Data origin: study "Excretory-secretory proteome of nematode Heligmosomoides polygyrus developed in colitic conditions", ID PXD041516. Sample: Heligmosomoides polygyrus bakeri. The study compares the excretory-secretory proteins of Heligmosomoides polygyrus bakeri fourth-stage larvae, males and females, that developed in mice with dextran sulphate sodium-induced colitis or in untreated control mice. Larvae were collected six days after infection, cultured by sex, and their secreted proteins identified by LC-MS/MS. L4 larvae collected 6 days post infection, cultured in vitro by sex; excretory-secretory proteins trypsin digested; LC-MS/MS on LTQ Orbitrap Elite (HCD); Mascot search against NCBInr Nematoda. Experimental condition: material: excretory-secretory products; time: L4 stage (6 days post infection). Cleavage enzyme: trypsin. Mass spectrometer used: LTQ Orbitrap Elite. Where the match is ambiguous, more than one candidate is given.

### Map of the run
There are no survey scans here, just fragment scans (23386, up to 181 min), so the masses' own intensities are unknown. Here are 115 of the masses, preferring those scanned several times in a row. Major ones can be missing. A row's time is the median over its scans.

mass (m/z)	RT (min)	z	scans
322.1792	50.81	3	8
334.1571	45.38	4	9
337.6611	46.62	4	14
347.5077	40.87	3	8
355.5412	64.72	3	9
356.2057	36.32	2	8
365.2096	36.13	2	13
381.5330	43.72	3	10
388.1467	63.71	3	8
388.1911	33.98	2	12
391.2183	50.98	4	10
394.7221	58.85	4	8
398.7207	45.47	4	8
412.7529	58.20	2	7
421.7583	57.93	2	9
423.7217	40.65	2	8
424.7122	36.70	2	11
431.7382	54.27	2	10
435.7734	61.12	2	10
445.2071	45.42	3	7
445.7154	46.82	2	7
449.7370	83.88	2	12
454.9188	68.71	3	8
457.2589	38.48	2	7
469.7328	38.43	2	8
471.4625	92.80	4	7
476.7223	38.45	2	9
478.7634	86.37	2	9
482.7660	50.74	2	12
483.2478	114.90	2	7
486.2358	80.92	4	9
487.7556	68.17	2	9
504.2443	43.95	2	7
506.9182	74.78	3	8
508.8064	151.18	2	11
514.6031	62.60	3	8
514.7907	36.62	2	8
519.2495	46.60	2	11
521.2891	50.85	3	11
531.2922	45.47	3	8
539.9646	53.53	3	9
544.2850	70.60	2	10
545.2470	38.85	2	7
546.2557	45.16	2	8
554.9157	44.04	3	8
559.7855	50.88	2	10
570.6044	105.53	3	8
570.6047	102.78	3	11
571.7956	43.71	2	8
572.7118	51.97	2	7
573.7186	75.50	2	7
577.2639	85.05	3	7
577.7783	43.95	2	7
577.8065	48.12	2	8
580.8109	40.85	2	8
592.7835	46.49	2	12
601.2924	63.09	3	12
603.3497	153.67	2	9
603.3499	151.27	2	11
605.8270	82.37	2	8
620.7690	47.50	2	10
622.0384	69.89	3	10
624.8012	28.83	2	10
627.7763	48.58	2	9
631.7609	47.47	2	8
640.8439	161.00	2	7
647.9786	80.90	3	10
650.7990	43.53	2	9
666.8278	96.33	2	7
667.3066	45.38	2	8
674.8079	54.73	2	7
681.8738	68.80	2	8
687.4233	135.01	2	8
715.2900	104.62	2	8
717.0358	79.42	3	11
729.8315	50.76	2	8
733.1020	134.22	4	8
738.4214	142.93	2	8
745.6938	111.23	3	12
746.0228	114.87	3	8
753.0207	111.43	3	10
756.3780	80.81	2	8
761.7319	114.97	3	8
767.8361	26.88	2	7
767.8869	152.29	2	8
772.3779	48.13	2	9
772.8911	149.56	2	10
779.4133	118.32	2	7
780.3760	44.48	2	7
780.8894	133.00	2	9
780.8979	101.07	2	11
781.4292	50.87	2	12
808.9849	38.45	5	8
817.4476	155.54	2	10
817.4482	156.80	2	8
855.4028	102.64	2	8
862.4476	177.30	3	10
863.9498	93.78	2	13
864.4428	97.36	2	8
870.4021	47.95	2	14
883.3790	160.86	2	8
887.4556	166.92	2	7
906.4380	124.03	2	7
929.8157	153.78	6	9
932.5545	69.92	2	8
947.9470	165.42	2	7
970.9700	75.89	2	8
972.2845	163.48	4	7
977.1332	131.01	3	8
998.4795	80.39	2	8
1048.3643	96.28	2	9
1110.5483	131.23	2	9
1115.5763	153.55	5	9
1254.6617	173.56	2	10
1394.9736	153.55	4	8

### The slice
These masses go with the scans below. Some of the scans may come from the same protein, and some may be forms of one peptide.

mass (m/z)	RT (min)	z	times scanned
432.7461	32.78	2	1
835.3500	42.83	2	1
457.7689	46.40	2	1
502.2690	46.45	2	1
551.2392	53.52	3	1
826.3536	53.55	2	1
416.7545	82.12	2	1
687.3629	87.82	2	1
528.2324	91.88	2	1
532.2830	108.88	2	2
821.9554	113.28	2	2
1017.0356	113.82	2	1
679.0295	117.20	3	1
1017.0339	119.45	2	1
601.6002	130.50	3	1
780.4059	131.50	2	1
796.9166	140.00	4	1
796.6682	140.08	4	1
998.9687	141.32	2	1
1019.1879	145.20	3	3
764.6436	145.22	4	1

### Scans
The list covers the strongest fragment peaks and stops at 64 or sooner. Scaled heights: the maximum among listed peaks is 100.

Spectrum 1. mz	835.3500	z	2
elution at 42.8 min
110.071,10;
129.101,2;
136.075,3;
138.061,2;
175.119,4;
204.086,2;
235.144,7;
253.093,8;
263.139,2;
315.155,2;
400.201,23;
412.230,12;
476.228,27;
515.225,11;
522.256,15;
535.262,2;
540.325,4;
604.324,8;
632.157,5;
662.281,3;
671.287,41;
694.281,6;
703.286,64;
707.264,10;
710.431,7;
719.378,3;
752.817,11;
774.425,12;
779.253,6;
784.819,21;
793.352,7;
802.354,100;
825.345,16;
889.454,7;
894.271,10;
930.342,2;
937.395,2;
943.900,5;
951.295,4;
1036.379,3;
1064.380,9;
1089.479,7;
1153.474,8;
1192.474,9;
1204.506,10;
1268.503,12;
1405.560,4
Sequences that fit:
1. VYHDC[+45.9877]DDGIKP[+15.9949]GMR at M+2 (confidence 75%)
2. VYHDC[+45.9877]DDGIKPGM[+15.9949]R at M+2 (confidence 15%)
Protein: Transthyretin-like family protein (HPBE_LOCUS14545, A0A183G0D1)
Annotation (top candidate): 110.071 H immonium, 136.075 Y immonium, 175.119 y1, 235.144 a2, 253.093 int HD, 263.139 b2, 400.201 b3, 476.228 y4, 515.225 b4, 604.324 y5, 694.281 y12-H2O²⁺, 703.286 y12²⁺, 774.425 y7, 779.253 b6, 784.819 y13²⁺, 825.345 precursor-H2O²⁺, 889.454 y8, 894.271 b7, 951.295 b8, 1036.379 a9, 1064.380 b9, 1153.474 y10, 1192.474 b10, 1268.503 y11, 1405.560 y12

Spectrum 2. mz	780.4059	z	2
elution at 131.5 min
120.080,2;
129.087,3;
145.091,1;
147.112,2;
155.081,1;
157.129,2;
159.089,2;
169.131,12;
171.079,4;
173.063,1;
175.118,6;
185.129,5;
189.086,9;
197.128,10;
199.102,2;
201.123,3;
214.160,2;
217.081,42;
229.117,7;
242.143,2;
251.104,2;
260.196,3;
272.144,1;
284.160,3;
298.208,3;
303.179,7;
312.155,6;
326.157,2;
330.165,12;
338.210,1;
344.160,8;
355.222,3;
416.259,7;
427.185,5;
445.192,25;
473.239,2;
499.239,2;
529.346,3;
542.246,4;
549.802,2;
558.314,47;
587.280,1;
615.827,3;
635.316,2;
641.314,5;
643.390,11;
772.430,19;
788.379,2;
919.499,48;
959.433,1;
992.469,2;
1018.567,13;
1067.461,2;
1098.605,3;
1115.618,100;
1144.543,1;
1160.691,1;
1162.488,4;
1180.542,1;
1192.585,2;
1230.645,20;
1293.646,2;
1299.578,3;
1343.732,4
Sequences that fit:
1. TDLDPVFENLLQR (confidence 99%)
Protein: BAR domain-containing protein (HPBE_LOCUS6528, A0A183FI52)
Annotation: 120.080 F immonium, 175.118 y1, 189.086 a2, 197.128 int PV, 201.123 int DL-CO, 217.081 b2, 229.117 int DL, 303.179 y2, 312.155 b3-H2O, 330.165 b3, 416.259 y3, 427.185 b4-H2O, 445.192 b4, 473.239 int PVFE, 529.346 y4, 542.246 b5, 549.802 y9-NH3²⁺, 558.314 y9²⁺, 587.280 int PVFEN, 615.827 y10²⁺, 641.314 b6, 643.390 y5, 772.430 y6, 788.379 b7, 919.499 y7, 1018.567 y8, 1115.618 y9, 1144.543 b10, 1230.645 y10, 1343.732 y11

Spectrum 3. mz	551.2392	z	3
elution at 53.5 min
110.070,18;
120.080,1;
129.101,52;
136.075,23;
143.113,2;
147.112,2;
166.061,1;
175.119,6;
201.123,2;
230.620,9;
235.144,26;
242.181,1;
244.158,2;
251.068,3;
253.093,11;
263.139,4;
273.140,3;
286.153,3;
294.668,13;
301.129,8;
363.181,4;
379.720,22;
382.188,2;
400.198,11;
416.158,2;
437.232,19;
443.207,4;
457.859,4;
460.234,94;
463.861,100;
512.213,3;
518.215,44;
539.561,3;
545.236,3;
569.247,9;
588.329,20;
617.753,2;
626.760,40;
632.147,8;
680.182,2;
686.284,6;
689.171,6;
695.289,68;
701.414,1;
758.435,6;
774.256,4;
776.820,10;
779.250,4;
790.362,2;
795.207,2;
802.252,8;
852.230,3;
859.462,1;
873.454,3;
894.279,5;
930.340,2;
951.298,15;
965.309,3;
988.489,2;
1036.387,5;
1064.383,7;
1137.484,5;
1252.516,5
Sequences that fit:
1. VYHDC[+45.9877]DDGIKPGMR (confidence 99%)
Protein: Transthyretin-like family protein (HPBE_LOCUS14545, A0A183G0D1)
Annotation: 110.070 H immonium, 136.075 Y immonium, 175.119 y1, 230.620 y4²⁺, 235.144 a2, 253.093 int HD, 263.139 b2, 286.153 y5-NH3²⁺, 294.668 y5²⁺, 301.129 int YH, 363.181 y3, 379.720 y7²⁺, 382.188 b3-H2O, 400.198 b3, 416.158 int YHD, 437.232 y8²⁺, 443.207 y4-NH3, 460.234 y4, 463.861 y12³⁺, 518.215 y13³⁺, 545.236 precursor-H2O³⁺, 569.247 y10²⁺, 588.329 y5, 617.753 y11-H2O²⁺, 626.760 y11²⁺, 686.284 y12-H2O²⁺, 695.289 y12²⁺, 701.414 y6, 758.435 y7, 776.820 y13²⁺, 779.250 b6, 873.454 y8, 894.279 b7, 951.298 b8, 988.489 y9, 1036.387 a9, 1064.383 b9, 1137.484 y10, 1252.516 y11

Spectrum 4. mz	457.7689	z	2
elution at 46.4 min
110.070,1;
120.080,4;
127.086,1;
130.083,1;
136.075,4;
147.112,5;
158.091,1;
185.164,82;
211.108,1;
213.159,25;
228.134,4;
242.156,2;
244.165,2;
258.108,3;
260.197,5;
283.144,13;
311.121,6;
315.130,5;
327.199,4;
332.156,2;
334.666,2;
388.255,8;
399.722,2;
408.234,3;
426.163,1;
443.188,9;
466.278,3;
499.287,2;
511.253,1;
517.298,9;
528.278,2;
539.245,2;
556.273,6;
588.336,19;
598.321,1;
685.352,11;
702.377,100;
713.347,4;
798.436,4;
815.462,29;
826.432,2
Sequences that fit:
1. VLNAEQLK (confidence 99%)
Protein: DUF148 domain-containing protein (HPBE_LOCUS19694, A0A183GC29)
Annotation: 147.112 y1, 185.164 a2, 213.159 b2, 228.134 int LN, 258.108 int EQ, 260.197 y2, 315.130 int NAE, 327.199 b3, 388.255 y3, 399.722 y7-NH3²⁺, 408.234 y7²⁺, 443.188 int NAEQ, 499.287 y4-H2O, 517.298 y4, 588.336 y5, 685.352 y6-NH3, 702.377 y6, 798.436 y7-NH3, 815.462 y7

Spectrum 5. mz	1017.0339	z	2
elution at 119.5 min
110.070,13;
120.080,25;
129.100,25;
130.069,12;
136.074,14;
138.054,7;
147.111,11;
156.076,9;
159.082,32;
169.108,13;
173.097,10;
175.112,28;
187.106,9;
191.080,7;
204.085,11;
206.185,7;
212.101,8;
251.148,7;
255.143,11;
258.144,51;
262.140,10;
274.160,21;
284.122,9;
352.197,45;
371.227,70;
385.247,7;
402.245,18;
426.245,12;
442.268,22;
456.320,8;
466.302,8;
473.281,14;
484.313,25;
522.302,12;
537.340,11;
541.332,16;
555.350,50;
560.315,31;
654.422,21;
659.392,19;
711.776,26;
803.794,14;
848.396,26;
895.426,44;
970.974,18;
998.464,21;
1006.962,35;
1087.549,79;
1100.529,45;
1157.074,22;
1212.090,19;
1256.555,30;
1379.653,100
Sequences that fit:
1. SAVLIAVYEGENQVSAQVR (confidence 99%)
Protein: Profilin (HPBE_LOCUS5595, A0A183FG55)
Annotation: 136.074 Y immonium, 187.106 int VS, 258.144 b3, 371.227 b4, 402.245 y3, 456.320 a5, 466.302 b5-H2O, 473.281 y4, 484.313 b5, 537.340 b6-H2O, 555.350 b6, 560.315 y5, 654.422 b7, 1087.549 y10, 1379.653 y12

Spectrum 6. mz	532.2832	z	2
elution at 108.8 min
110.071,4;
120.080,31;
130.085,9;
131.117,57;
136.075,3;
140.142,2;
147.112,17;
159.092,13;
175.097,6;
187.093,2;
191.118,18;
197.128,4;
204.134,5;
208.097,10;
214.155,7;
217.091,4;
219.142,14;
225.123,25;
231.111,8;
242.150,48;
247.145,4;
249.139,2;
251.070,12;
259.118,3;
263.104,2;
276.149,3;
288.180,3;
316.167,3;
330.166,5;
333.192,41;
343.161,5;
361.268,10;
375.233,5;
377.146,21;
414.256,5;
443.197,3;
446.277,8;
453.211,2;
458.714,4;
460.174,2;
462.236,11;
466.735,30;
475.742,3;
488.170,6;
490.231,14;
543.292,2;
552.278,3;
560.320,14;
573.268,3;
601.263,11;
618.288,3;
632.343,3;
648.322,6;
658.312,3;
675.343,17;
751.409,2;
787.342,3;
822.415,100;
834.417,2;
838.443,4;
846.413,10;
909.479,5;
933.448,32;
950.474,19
Sequences that fit:
1. LQFDNLWK (confidence 99%)
Protein: DUF148 domain-containing protein (HPBE_LOCUS19694, A0A183GC29)
Annotation: 120.080 F immonium, 130.085 y1-NH3, 147.112 y1, 159.092 W immonium, 214.155 a2, 225.123 b2-NH3, 242.150 b2, 263.104 int FD, 316.167 y2-NH3, 333.192 y2, 343.161 int DNL, 377.146 int FDN, 446.277 y3, 466.735 y7-H2O²⁺, 475.742 y7²⁺, 490.231 int FDNL, 543.292 y4-NH3, 560.320 y4, 601.263 b5-NH3, 618.288 b5, 675.343 y5, 822.415 y6, 933.448 y7-NH3, 950.474 y7

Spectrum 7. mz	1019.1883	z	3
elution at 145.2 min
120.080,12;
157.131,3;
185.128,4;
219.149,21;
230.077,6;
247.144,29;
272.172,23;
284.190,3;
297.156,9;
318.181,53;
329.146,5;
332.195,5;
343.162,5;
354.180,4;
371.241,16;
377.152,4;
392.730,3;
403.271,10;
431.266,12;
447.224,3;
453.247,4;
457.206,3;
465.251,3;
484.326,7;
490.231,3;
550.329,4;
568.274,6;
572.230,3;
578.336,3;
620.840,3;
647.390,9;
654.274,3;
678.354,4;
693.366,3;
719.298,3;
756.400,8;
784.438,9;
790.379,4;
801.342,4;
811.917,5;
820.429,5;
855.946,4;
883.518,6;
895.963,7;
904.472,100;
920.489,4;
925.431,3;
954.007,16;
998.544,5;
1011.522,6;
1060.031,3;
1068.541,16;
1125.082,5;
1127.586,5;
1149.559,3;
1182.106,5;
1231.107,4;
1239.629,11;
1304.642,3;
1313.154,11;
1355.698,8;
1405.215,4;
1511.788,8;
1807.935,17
Sequences that fit:
1. FVALFDNLNDVPAQGVDLEDVHYIVPR (confidence 99%)
Protein: Profilin (HPBE_LOCUS5595, A0A183FG55)
Annotation: 120.080 F immonium, 185.128 int AL, 219.149 a2, 230.077 int DN, 247.144 b2, 272.172 y2, 297.156 int PAQ, 318.181 b3, 329.146 int NDV, 332.195 int ALF, 343.162 int DNL, 354.180 int PAQG, 371.241 y3, 392.730 y6²⁺, 403.271 a4, 431.266 b4, 447.224 int ALFD, 453.247 int PAQGV, 457.206 int DNLN, 484.326 y4, 490.231 int LFDN, 568.274 int PAQGVD, 578.336 b5, 620.840 y10²⁺, 647.390 y5, 678.354 y11²⁺, 693.366 b6, 756.400 y13²⁺, 790.379 b7-NH3, 811.917 y14-NH3²⁺, 820.429 y14²⁺, 855.946 y15²⁺, 883.518 y7, 895.963 y16-NH3²⁺, 904.472 y16²⁺, 920.489 b8, 954.007 y17²⁺, 998.544 y8, 1011.522 y18²⁺, 1060.031 y19-NH3²⁺, 1068.541 y19²⁺, 1125.082 y20²⁺, 1127.586 y9, 1149.559 b10, 1182.106 y21²⁺, 1231.107 y22-NH3²⁺, 1239.629 y22²⁺, 1304.642 y23-NH3²⁺, 1313.154 y23²⁺, 1355.698 y11, 1405.215 y25²⁺, 1511.788 y13, 1807.935 y16

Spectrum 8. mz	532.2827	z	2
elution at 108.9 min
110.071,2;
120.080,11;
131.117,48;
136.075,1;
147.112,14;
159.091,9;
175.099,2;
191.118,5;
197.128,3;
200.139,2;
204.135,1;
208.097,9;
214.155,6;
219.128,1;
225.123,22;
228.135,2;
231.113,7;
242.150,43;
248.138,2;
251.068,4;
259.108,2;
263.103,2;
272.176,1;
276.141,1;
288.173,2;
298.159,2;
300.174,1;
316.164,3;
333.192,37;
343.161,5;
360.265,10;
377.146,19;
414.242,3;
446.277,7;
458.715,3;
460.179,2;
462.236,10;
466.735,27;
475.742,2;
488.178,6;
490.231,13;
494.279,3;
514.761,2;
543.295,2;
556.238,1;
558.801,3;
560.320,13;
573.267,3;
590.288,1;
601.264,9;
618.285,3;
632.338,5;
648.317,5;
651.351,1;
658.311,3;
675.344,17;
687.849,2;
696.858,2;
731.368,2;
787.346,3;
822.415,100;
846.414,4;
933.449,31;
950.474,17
The same precursor as scan 6 and at about the same time. The peaks in common include that scan's y1, y2, y3, y4, y5, y6, y7 and y7²⁺.
Sequences that fit:
1. LQFDNLWK (confidence 99%)
Protein: DUF148 domain-containing protein (HPBE_LOCUS19694, A0A183GC29)
Annotation: 120.080 F immonium, 147.112 y1, 159.091 W immonium, 200.139 int NL-CO, 214.155 a2, 225.123 b2-NH3, 228.135 int NL, 242.150 b2, 263.103 int FD, 272.176 int LW-CO, 300.174 int LW, 316.164 y2-NH3, 333.192 y2, 343.161 int DNL, 377.146 int FDN, 446.277 y3, 466.735 y7-H2O²⁺, 475.742 y7²⁺, 490.231 int FDNL, 543.295 y4-NH3, 560.320 y4, 601.264 b5-NH3, 618.285 b5, 675.344 y5, 731.368 b6, 822.415 y6, 933.449 y7-NH3, 950.474 y7

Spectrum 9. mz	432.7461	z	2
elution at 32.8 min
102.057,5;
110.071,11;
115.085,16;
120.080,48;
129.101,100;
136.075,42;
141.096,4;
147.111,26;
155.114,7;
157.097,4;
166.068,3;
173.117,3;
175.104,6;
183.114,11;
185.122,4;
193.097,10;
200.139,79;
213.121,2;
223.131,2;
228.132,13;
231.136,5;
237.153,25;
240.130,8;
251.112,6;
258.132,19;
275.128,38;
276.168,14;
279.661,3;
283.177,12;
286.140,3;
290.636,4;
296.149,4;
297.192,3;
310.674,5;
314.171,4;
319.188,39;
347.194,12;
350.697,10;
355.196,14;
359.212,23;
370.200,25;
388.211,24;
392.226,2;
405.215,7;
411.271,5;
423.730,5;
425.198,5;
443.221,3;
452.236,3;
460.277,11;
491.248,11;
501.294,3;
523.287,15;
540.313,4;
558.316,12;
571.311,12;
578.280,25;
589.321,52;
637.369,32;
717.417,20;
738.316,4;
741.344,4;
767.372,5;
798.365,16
Sequences that fit:
1. FKELAEK (confidence 95%)
Protein: DUF148 domain-containing protein (HPBE_LOCUS19694, A0A183GC29)
Annotation: 102.057 E immonium, 120.080 F immonium, 129.101 y1-H2O, 147.111 y1, 276.168 b2, 314.171 int ELA, 347.194 y3, 350.697 y6-NH3²⁺, 359.212 y6²⁺, 405.215 b3, 460.277 y4, 571.311 y5-H2O, 589.321 y5, 717.417 y6

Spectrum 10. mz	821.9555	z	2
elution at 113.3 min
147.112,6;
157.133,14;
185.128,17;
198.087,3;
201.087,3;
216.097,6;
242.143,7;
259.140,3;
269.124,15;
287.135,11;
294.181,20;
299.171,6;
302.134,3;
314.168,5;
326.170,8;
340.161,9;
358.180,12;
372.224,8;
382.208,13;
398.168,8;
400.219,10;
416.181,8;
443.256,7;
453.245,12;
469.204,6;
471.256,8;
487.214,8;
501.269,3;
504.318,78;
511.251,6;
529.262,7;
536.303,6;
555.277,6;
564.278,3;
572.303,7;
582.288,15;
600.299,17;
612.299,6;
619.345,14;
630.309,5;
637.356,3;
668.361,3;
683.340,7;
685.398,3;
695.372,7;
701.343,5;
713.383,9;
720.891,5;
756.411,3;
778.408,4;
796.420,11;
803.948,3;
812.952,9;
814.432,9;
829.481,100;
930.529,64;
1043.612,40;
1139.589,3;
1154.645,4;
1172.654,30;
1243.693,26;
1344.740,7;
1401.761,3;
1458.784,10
Sequences that fit:
1. LAGGTAELTPIDPIFK (confidence 99%)
Protein: Transthyretin-like family protein (HPBE_LOCUS14545, A0A183G0D1)
Annotation: 147.112 y1, 157.133 a2, 185.128 b2, 198.087 int GGT-H2O, 201.087 int AE, 216.097 int GGT, 287.135 int AGGT, 294.181 y2, 299.171 b4, 302.134 int TAE, 326.170 int PID, 372.224 a5, 382.208 b5-H2O, 400.219 b5, 453.245 b6-H2O, 471.256 b6, 504.318 y4, 572.303 a7, 582.288 b7-H2O, 600.299 b7, 619.345 y5, 695.372 b8-H2O, 713.383 b8, 720.891 y14-H2O²⁺, 756.411 y15-H2O²⁺, 796.420 b9-H2O, 812.952 precursor-H2O²⁺, 814.432 b9, 829.481 y7, 930.529 y8, 1043.612 y9, 1139.589 b12, 1154.645 y10-H2O, 1172.654 y10, 1243.693 y11, 1344.740 y12, 1401.761 y13, 1458.784 y14

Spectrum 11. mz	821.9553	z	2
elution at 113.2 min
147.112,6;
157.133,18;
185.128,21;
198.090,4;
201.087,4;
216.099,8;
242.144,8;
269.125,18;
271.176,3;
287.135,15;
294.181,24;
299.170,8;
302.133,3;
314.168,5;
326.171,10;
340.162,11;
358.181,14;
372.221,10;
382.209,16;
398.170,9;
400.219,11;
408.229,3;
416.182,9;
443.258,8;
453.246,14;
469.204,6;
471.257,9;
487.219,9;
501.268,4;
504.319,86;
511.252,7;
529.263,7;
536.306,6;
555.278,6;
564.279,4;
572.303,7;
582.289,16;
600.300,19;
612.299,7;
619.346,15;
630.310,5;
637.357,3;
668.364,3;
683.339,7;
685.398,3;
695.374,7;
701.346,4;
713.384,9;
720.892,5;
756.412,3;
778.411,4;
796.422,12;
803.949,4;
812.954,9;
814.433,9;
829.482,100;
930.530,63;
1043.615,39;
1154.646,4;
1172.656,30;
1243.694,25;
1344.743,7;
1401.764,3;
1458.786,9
The same precursor as scan 10 and at about the same time. The peaks in common include scan 10's y7, y8, y9, y10, y11, y12, y13 and y14.
Sequences that fit:
1. LAGGTAELTPIDPIFK (confidence 99%)
Protein: Transthyretin-like family protein (HPBE_LOCUS14545, A0A183G0D1)
Annotation: 147.112 y1, 157.133 a2, 185.128 b2, 198.090 int GGT-H2O, 201.087 int AE, 216.099 int GGT, 271.176 a4, 287.135 int AGGT, 294.181 y2, 299.170 b4, 302.133 int TAE, 326.171 int PID, 372.221 a5, 382.209 b5-H2O, 400.219 b5, 443.258 a6, 453.246 b6-H2O, 471.257 b6, 504.319 y4, 536.306 int PIDPI, 572.303 a7, 582.289 b7-H2O, 600.300 b7, 619.346 y5, 695.374 b8-H2O, 713.384 b8, 720.892 y14-H2O²⁺, 756.412 y15-H2O²⁺, 796.422 b9-H2O, 812.954 precursor-H2O²⁺, 814.433 b9, 829.482 y7, 930.530 y8, 1043.615 y9, 1154.646 y10-H2O, 1172.656 y10, 1243.694 y11, 1344.743 y12, 1401.764 y13, 1458.786 y14

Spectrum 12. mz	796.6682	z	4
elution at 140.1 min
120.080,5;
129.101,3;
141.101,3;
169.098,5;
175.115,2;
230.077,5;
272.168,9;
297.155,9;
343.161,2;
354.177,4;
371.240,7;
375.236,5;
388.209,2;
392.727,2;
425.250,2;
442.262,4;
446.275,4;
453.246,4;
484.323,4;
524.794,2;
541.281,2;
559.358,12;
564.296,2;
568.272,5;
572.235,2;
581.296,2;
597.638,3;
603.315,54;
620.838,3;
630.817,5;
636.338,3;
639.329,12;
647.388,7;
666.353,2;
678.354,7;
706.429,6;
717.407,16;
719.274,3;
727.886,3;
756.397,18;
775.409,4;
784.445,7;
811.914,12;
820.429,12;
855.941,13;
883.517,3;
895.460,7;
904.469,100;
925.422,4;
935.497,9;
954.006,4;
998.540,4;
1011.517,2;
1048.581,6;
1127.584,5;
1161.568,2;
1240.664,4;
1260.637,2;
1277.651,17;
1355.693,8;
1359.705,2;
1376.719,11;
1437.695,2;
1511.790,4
Compared with scan 7, this peptide measures about 128.10 Da heavier. The peaks in common include that scan's y11²⁺, y13, y13²⁺, y14²⁺, y15²⁺, y16²⁺, y17²⁺ and y18²⁺. Shifted by that mass: that scan's b2 to 375.236 (b3 here), b3 to 446.275 (b4 here), b4 to 559.358 (b5 here), b5 to 706.429 (b6 here), b8 to 1048.581 (b9 here).
Sequences that fit:
1. KFVALFDNLNDVPAQGVDLEDVHYIVPR (confidence 99%)
Protein: Profilin (HPBE_LOCUS5595, A0A183FG55)
Annotation: 120.080 F immonium, 141.101 int PA-CO, 169.098 int PA, 230.077 int DN, 272.168 y2, 297.155 int PAQ, 343.161 int DNL, 354.177 int PAQG, 371.240 y3, 375.236 b3, 392.727 y6²⁺, 442.262 y7²⁺, 446.275 b4, 453.246 int PAQGV, 484.323 y4, 524.794 b9²⁺, 559.358 b5, 564.296 y9²⁺, 568.272 int PAQGVD, 603.315 y16³⁺, 620.838 y10²⁺, 630.817 b11-NH3²⁺, 636.338 y17³⁺, 639.329 b11²⁺, 647.388 y5, 678.354 y11²⁺, 706.429 b6, 727.886 y12²⁺, 756.397 y13²⁺, 784.445 y6, 811.914 y14-NH3²⁺, 820.429 y14²⁺, 855.941 y15²⁺, 883.517 y7, 895.460 y16-H2O²⁺, 904.469 y16²⁺, 935.497 b8, 954.006 y17²⁺, 998.540 y8, 1011.517 y18²⁺, 1048.581 b9, 1127.584 y9, 1240.664 y10, 1277.651 b11, 1355.693 y11, 1359.705 b12-NH3, 1376.719 b12, 1511.790 y13

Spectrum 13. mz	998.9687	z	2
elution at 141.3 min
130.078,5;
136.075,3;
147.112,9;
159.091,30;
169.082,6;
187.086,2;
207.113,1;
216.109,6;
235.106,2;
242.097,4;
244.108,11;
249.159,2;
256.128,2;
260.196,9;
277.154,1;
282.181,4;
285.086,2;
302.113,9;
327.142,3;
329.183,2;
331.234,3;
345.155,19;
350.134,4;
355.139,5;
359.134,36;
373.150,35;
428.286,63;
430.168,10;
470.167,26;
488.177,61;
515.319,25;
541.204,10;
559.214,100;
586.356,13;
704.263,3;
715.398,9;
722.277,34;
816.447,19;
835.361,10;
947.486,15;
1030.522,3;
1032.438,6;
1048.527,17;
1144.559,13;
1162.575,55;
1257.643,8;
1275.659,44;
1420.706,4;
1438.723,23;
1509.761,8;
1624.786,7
Sequences that fit:
1. [+42.0106]-SGWDAYINTMTEASPAIK (confidence 99%)
Protein: Profilin (HPBE_LOCUS5595, A0A183FG55)
Annotation: 136.075 Y immonium, 147.112 y1, 159.091 W immonium, 207.113 int AY-CO, 235.106 int AY, 244.108 int GW, 249.159 int YI-CO, 256.128 int ASP, 260.196 y2, 277.154 int YI, 282.181 int PAI, 302.113 int WD, 329.183 int INT, 331.234 y3, 345.155 a3, 350.134 int DAY, 355.139 b3-H2O, 359.134 int GWD, 373.150 b3, 428.286 y4, 430.168 int GWDA, 470.167 b4-H2O, 488.177 b4, 515.319 y5, 541.204 b5-H2O, 559.214 b5, 586.356 y6, 704.263 b6-H2O, 715.398 y7, 722.277 b6, 816.447 y8, 835.361 b7, 947.486 y9, 1030.522 y10-H2O, 1032.438 b9-H2O, 1048.527 y10, 1144.559 y11-H2O, 1162.575 y11, 1257.643 y12-H2O, 1275.659 y12, 1420.706 y13-H2O, 1438.723 y13, 1509.761 y14, 1624.786 y15

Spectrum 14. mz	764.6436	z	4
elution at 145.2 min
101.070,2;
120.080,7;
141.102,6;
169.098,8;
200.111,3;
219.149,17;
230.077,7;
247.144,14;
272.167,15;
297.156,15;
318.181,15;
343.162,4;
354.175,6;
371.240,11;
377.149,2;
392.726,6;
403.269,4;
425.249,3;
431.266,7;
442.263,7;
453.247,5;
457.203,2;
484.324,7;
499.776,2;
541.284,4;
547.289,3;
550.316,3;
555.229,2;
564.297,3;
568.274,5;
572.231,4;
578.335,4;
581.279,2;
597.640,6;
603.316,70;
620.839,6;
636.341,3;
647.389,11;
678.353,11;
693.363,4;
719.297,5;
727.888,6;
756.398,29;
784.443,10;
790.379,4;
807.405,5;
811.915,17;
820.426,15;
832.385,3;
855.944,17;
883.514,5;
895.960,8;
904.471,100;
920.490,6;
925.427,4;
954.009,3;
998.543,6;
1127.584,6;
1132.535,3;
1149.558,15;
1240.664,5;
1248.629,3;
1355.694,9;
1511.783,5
Same neutral mass as scan 7, at another charge and at about the same time. Recurring here: scan 7's y11, y11²⁺, y13, y13²⁺, y14²⁺, y15²⁺, y16²⁺ and y17²⁺.
Sequences that fit:
1. FVALFDNLNDVPAQGVDLEDVHYIVPR (confidence 99%)
Protein: Profilin (HPBE_LOCUS5595, A0A183FG55)
Annotation: 101.070 Q immonium, 120.080 F immonium, 141.102 int PA-CO, 169.098 int PA, 219.149 a2, 230.077 int DN, 247.144 b2, 297.156 int PAQ, 318.181 b3, 343.162 int DNL, 354.175 int PAQG, 371.240 y3, 377.149 int FDN, 392.726 y6²⁺, 403.269 a4, 431.266 b4, 442.263 y7²⁺, 453.247 int PAQGV, 457.203 int DNLN, 484.324 y4, 499.776 y8²⁺, 547.289 y14³⁺, 564.297 y9²⁺, 568.274 int PAQGVD, 578.335 b5, 603.316 y16³⁺, 620.839 y10²⁺, 636.341 y17³⁺, 647.389 y5, 678.353 y11²⁺, 693.363 b6, 727.888 y12²⁺, 756.398 y13²⁺, 784.443 y6, 790.379 b7-NH3, 807.405 b7, 811.915 y14-NH3²⁺, 820.426 y14²⁺, 855.944 y15²⁺, 883.514 y7, 895.960 y16-NH3²⁺, 904.471 y16²⁺, 920.490 b8, 954.009 y17²⁺, 998.543 y8, 1127.584 y9, 1132.535 b10-NH3, 1149.558 b10, 1240.664 y10, 1248.629 b11, 1355.694 y11, 1511.783 y13

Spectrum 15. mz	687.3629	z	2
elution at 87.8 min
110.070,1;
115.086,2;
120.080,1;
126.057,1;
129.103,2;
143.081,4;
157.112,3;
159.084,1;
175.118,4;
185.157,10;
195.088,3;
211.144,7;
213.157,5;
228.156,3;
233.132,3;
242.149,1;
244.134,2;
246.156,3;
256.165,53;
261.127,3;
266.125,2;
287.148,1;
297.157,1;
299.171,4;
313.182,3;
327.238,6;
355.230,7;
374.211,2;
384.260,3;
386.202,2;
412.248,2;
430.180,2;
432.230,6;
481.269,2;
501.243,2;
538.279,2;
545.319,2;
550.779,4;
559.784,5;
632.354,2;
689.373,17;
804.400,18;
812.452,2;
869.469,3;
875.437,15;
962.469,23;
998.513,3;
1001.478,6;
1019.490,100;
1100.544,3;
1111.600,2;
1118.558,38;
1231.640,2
Sequences that fit:
1. AAIVGSADGSIWAR (confidence 99%)
Protein: Profilin (HPBE_LOCUS5595, A0A183FG55)
Annotation: 115.086 a2, 143.081 b2, 175.118 y1, 246.156 y2, 256.165 b3, 327.238 a4, 355.230 b4, 501.243 y10-H2O²⁺, 545.319 y4, 550.779 y11-H2O²⁺, 559.784 y11²⁺, 632.354 y5, 689.373 y6, 804.400 y7, 875.437 y8, 962.469 y9, 1001.478 y10-H2O, 1019.490 y10, 1100.544 y11-H2O, 1118.558 y11, 1231.640 y12

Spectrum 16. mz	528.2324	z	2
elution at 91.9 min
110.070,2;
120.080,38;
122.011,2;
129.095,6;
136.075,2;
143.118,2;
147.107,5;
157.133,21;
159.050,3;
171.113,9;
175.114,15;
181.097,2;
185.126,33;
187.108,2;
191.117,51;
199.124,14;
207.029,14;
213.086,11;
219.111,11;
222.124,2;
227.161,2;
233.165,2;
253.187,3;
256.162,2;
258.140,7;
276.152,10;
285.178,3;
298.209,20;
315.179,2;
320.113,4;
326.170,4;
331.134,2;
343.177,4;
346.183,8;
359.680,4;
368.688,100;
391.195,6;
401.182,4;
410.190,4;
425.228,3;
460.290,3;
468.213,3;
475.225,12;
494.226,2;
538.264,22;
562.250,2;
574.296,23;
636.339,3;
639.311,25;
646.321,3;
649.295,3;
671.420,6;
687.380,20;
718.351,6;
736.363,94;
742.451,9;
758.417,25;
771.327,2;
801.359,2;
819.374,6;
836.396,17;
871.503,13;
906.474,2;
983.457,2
Sequences that fit:
1. C[+45.9877]GLPTFTDR (confidence 90%)
Protein: DUF148 domain-containing protein (HPBE_LOCUS19694, A0A183GC29)
Annotation: 120.080 F immonium, 122.011 a1, 143.118 int GL-CO, 171.113 int GL, 207.029 b2, 320.113 b3, 359.680 y6-H2O²⁺, 368.688 y6²⁺, 391.195 y3, 425.228 y7²⁺, 538.264 y4, 562.250 int PTFTD, 639.311 y5, 718.351 y6-H2O, 736.363 y6, 906.474 y8

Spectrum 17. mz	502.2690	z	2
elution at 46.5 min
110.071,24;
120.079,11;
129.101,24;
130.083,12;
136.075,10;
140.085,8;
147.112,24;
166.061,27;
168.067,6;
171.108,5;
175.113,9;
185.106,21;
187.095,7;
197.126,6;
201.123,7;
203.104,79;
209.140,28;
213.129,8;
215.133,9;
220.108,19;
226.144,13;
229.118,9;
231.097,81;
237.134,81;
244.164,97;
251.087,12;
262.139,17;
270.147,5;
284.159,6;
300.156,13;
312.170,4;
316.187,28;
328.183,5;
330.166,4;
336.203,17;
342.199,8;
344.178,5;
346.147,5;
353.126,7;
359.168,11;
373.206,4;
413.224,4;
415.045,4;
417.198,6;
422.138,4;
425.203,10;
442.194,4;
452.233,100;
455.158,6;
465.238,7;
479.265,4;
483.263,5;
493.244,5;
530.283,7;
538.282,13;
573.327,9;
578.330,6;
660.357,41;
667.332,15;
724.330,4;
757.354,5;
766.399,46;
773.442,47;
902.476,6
Sequences that fit:
1. TEISTIDPK (confidence 99%)
Protein: Transthyretin-like family protein (HPBE_LOCUS11644, A0A183FU24)
Annotation: 129.101 y1-H2O, 147.112 y1, 203.104 a2, 231.097 b2, 244.164 y2, 316.187 a3, 330.166 int EIS, 344.178 b3, 417.198 int STID, 573.327 y5, 660.357 y6, 773.442 y7, 902.476 y8

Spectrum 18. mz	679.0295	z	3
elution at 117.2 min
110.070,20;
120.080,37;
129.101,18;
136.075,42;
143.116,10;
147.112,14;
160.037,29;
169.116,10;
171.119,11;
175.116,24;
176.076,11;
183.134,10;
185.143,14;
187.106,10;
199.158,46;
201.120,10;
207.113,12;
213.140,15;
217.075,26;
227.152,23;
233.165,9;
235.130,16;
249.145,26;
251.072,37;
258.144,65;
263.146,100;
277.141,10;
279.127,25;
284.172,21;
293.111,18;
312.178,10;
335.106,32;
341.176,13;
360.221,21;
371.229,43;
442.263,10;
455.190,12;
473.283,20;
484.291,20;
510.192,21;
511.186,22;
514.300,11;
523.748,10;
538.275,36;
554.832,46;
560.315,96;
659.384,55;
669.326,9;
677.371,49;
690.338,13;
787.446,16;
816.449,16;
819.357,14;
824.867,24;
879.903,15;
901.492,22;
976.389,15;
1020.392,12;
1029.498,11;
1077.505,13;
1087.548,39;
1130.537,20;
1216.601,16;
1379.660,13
Sequences that fit:
1. SAVLIAVYEGENQVSAQVR at M+2 (confidence 99%)
Protein: Profilin (HPBE_LOCUS5595, A0A183FG55)
Annotation: 136.075 Y immonium, 175.116 y1, 258.144 b3, 371.229 b4, 473.283 y4, 560.315 y5, 659.384 y6, 690.338 y12²⁺, 787.446 y7, 901.492 y8, 1087.548 y10, 1216.601 y11, 1379.660 y12

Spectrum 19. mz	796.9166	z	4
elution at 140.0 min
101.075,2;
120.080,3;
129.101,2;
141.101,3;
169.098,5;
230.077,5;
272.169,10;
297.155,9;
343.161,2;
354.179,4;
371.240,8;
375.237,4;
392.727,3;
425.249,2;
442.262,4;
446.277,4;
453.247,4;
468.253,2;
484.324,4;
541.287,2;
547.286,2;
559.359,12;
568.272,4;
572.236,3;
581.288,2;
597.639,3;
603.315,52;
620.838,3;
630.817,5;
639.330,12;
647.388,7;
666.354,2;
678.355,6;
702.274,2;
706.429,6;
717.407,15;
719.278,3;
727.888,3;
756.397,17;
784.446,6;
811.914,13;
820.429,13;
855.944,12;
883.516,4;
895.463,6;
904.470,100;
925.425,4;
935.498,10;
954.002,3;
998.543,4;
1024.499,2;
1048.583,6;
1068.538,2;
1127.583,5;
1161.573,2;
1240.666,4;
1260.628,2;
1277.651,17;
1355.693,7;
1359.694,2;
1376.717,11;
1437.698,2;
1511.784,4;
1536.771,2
Sequences that fit:
1. KFVALFDNLNDVPAQGVDLEDVHYIVPR at M+1 (confidence 99%)
Protein: Profilin (HPBE_LOCUS5595, A0A183FG55)
Annotation: 120.080 F immonium, 141.101 int PA-CO, 169.098 int PA, 230.077 int DN, 272.169 y2, 297.155 int PAQ, 343.161 int DNL, 354.179 int PAQG, 371.240 y3, 375.237 b3, 392.727 y6²⁺, 442.262 y7²⁺, 446.277 b4, 453.247 int PAQGV, 468.253 b8²⁺, 484.324 y4, 547.286 y14³⁺, 559.359 b5, 568.272 int PAQGVD, 603.315 y16³⁺, 620.838 y10²⁺, 630.817 b11-NH3²⁺, 639.330 b11²⁺, 647.388 y5, 678.355 y11²⁺, 706.429 b6, 727.888 y12²⁺, 756.397 y13²⁺, 784.446 y6, 811.914 y14-NH3²⁺, 820.429 y14²⁺, 855.944 y15²⁺, 883.516 y7, 895.463 y16-H2O²⁺, 904.470 y16²⁺, 935.498 b8, 954.002 y17²⁺, 998.543 y8, 1048.583 b9, 1068.538 y19²⁺, 1127.583 y9, 1240.666 y10, 1260.628 b11-NH3, 1277.651 b11, 1355.693 y11, 1359.694 b12-NH3, 1376.717 b12, 1511.784 y13

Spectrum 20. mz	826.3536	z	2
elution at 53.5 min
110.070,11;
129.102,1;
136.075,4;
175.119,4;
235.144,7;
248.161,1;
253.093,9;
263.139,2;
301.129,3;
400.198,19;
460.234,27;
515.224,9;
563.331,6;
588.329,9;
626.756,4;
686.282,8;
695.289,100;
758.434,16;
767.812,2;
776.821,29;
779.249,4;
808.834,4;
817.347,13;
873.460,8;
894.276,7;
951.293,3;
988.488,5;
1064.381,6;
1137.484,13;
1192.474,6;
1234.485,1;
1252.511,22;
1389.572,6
The same neutral mass as scan 3, in a different charge state and at about the same time. Recurring here: that scan's y7, y8, y9, y10, y11, y11²⁺, y12²⁺ and y13²⁺.
Sequences that fit:
1. VYHDC[+45.9877]DDGIKPGMR (confidence 99%)
Protein: Transthyretin-like family protein (HPBE_LOCUS14545, A0A183G0D1)
Annotation: 110.070 H immonium, 136.075 Y immonium, 175.119 y1, 235.144 a2, 253.093 int HD, 263.139 b2, 301.129 int YH, 400.198 b3, 460.234 y4, 515.224 b4, 588.329 y5, 626.756 y11²⁺, 686.282 y12-H2O²⁺, 695.289 y12²⁺, 758.434 y7, 767.812 y13-H2O²⁺, 776.821 y13²⁺, 779.249 b6, 817.347 precursor-H2O²⁺, 873.460 y8, 894.276 b7, 951.293 b8, 988.488 y9, 1064.381 b9, 1137.484 y10, 1192.474 b10, 1252.511 y11, 1389.572 y12

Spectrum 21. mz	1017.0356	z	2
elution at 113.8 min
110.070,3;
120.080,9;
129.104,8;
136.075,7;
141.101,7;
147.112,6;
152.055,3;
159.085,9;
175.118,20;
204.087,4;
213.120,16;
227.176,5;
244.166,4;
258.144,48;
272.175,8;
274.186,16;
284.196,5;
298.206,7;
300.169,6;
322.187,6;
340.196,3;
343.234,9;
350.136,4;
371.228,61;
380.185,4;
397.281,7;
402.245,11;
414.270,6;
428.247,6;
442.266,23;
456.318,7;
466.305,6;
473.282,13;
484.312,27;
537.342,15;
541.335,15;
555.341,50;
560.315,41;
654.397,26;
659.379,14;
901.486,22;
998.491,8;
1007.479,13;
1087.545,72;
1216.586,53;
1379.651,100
The same precursor as scan 5, but 6 min earlier. The peaks in common include that scan's b3, b4, b5, y3, y4, y5, y10 and y12.
Sequences that fit:
1. SAVLIAVYEGENQVSAQVR (confidence 99%)
Protein: Profilin (HPBE_LOCUS5595, A0A183FG55)
Annotation: 136.075 Y immonium, 175.118 y1, 227.176 int LI, 258.144 b3, 274.186 y2, 284.196 int AVL, 343.234 a4, 350.136 int YEG, 371.228 b4, 397.281 int AVLI, 402.245 y3, 456.318 a5, 466.305 b5-H2O, 473.282 y4, 484.312 b5, 537.342 b6-H2O, 560.315 y5, 659.379 y6, 901.486 y8, 1087.545 y10, 1216.586 y11, 1379.651 y12

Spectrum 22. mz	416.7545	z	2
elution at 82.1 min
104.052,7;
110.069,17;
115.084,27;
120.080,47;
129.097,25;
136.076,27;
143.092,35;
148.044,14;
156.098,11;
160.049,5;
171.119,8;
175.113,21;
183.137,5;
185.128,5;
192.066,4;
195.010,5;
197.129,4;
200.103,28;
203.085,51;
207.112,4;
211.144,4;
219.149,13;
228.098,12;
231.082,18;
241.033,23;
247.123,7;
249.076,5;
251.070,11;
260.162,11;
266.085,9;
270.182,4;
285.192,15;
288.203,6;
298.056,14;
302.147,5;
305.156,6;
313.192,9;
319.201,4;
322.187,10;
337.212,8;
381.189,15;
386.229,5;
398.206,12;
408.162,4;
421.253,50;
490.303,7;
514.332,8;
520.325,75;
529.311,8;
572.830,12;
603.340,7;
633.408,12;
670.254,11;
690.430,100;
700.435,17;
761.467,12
Sequences that fit:
1. AAGLVVFR (confidence 99%)
Protein: Bis(5'-nucleosyl)-tetraphosphatase [asymmetrical] (HPBE_LOCUS9811, A0A183FQ35)
Annotation: 120.080 F immonium, 200.103 b3, 270.182 int GLV, 322.187 y2, 421.253 y3, 520.325 y4, 633.408 y5, 690.430 y6, 761.467 y7

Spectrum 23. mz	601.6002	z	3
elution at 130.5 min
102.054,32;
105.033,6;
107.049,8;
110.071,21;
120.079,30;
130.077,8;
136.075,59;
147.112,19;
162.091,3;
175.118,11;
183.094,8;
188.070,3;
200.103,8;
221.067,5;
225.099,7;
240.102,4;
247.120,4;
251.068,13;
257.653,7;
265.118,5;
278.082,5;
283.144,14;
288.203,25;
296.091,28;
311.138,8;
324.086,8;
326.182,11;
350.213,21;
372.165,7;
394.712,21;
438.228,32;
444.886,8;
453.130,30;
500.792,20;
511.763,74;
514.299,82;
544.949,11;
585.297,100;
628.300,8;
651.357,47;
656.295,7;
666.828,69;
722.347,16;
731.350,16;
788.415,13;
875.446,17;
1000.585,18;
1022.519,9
Sequences that fit: not identified

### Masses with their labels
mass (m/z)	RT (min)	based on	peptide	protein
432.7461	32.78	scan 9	FKELAEK	DUF148 domain-containing protein (A0A183GC29)
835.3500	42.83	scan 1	VYHDC[+45.9877]DDGIKP[+15.9949]GMR at M+2 (site uncertain)	Transthyretin-like family protein (A0A183G0D1)
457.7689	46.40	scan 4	VLNAEQLK	DUF148 domain-containing protein (A0A183GC29)
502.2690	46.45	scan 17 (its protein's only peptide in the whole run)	TEISTIDPK	Transthyretin-like family protein (A0A183FU24) (rests on one peptide)
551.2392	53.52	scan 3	VYHDC[+45.9877]DDGIKPGMR	Transthyretin-like family protein (A0A183G0D1)
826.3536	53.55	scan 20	VYHDC[+45.9877]DDGIKPGMR	Transthyretin-like family protein (A0A183G0D1)
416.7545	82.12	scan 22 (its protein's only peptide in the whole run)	AAGLVVFR	Bis(5'-nucleosyl)-tetraphosphatase [asymmetrical] (A0A183FQ35) (rests on one peptide)
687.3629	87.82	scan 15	AAIVGSADGSIWAR	Profilin (A0A183FG55)
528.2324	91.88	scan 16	C[+45.9877]GLPTFTDR	DUF148 domain-containing protein (A0A183GC29)
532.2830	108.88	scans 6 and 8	LQFDNLWK	DUF148 domain-containing protein (A0A183GC29)
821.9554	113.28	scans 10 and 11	LAGGTAELTPIDPIFK	Transthyretin-like family protein (A0A183G0D1)
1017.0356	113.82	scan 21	SAVLIAVYEGENQVSAQVR	Profilin (A0A183FG55)
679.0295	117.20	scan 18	SAVLIAVYEGENQVSAQVR at M+2	Profilin (A0A183FG55)
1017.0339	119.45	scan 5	SAVLIAVYEGENQVSAQVR	Profilin (A0A183FG55)
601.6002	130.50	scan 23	no label	-
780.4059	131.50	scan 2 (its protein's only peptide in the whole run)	TDLDPVFENLLQR	BAR domain-containing protein (A0A183FI52) (rests on one peptide)
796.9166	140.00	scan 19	KFVALFDNLNDVPAQGVDLEDVHYIVPR at M+1	Profilin (A0A183FG55)
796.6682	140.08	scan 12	KFVALFDNLNDVPAQGVDLEDVHYIVPR	Profilin (A0A183FG55)
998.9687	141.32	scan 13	[+42.0106]-SGWDAYINTMTEASPAIK	Profilin (A0A183FG55)
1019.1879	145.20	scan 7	FVALFDNLNDVPAQGVDLEDVHYIVPR	Profilin (A0A183FG55)
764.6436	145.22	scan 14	FVALFDNLNDVPAQGVDLEDVHYIVPR	Profilin (A0A183FG55)

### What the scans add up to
- Scans 1, 3, 10, 11 and 20: 2 peptides of Transthyretin-like family protein (HPBE_LOCUS14545, A0A183G0D1). These scans cover residues 182-211 of its 237 residues.
- Scans 4, 6, 8, 9 and 16: 4 peptides of DUF148 domain-containing protein (HPBE_LOCUS19694, A0A183GC29). These scans cover residues 28-36, 98-105 and 118-132 of its 211 residues.
- Scans 5, 7, 12, 13, 14, 15, 18, 19 and 21: 5 peptides of Profilin (HPBE_LOCUS5595, A0A183FG55). These scans cover residues 2-19, 21-34, 50-77 and 99-117 of its 132 residues.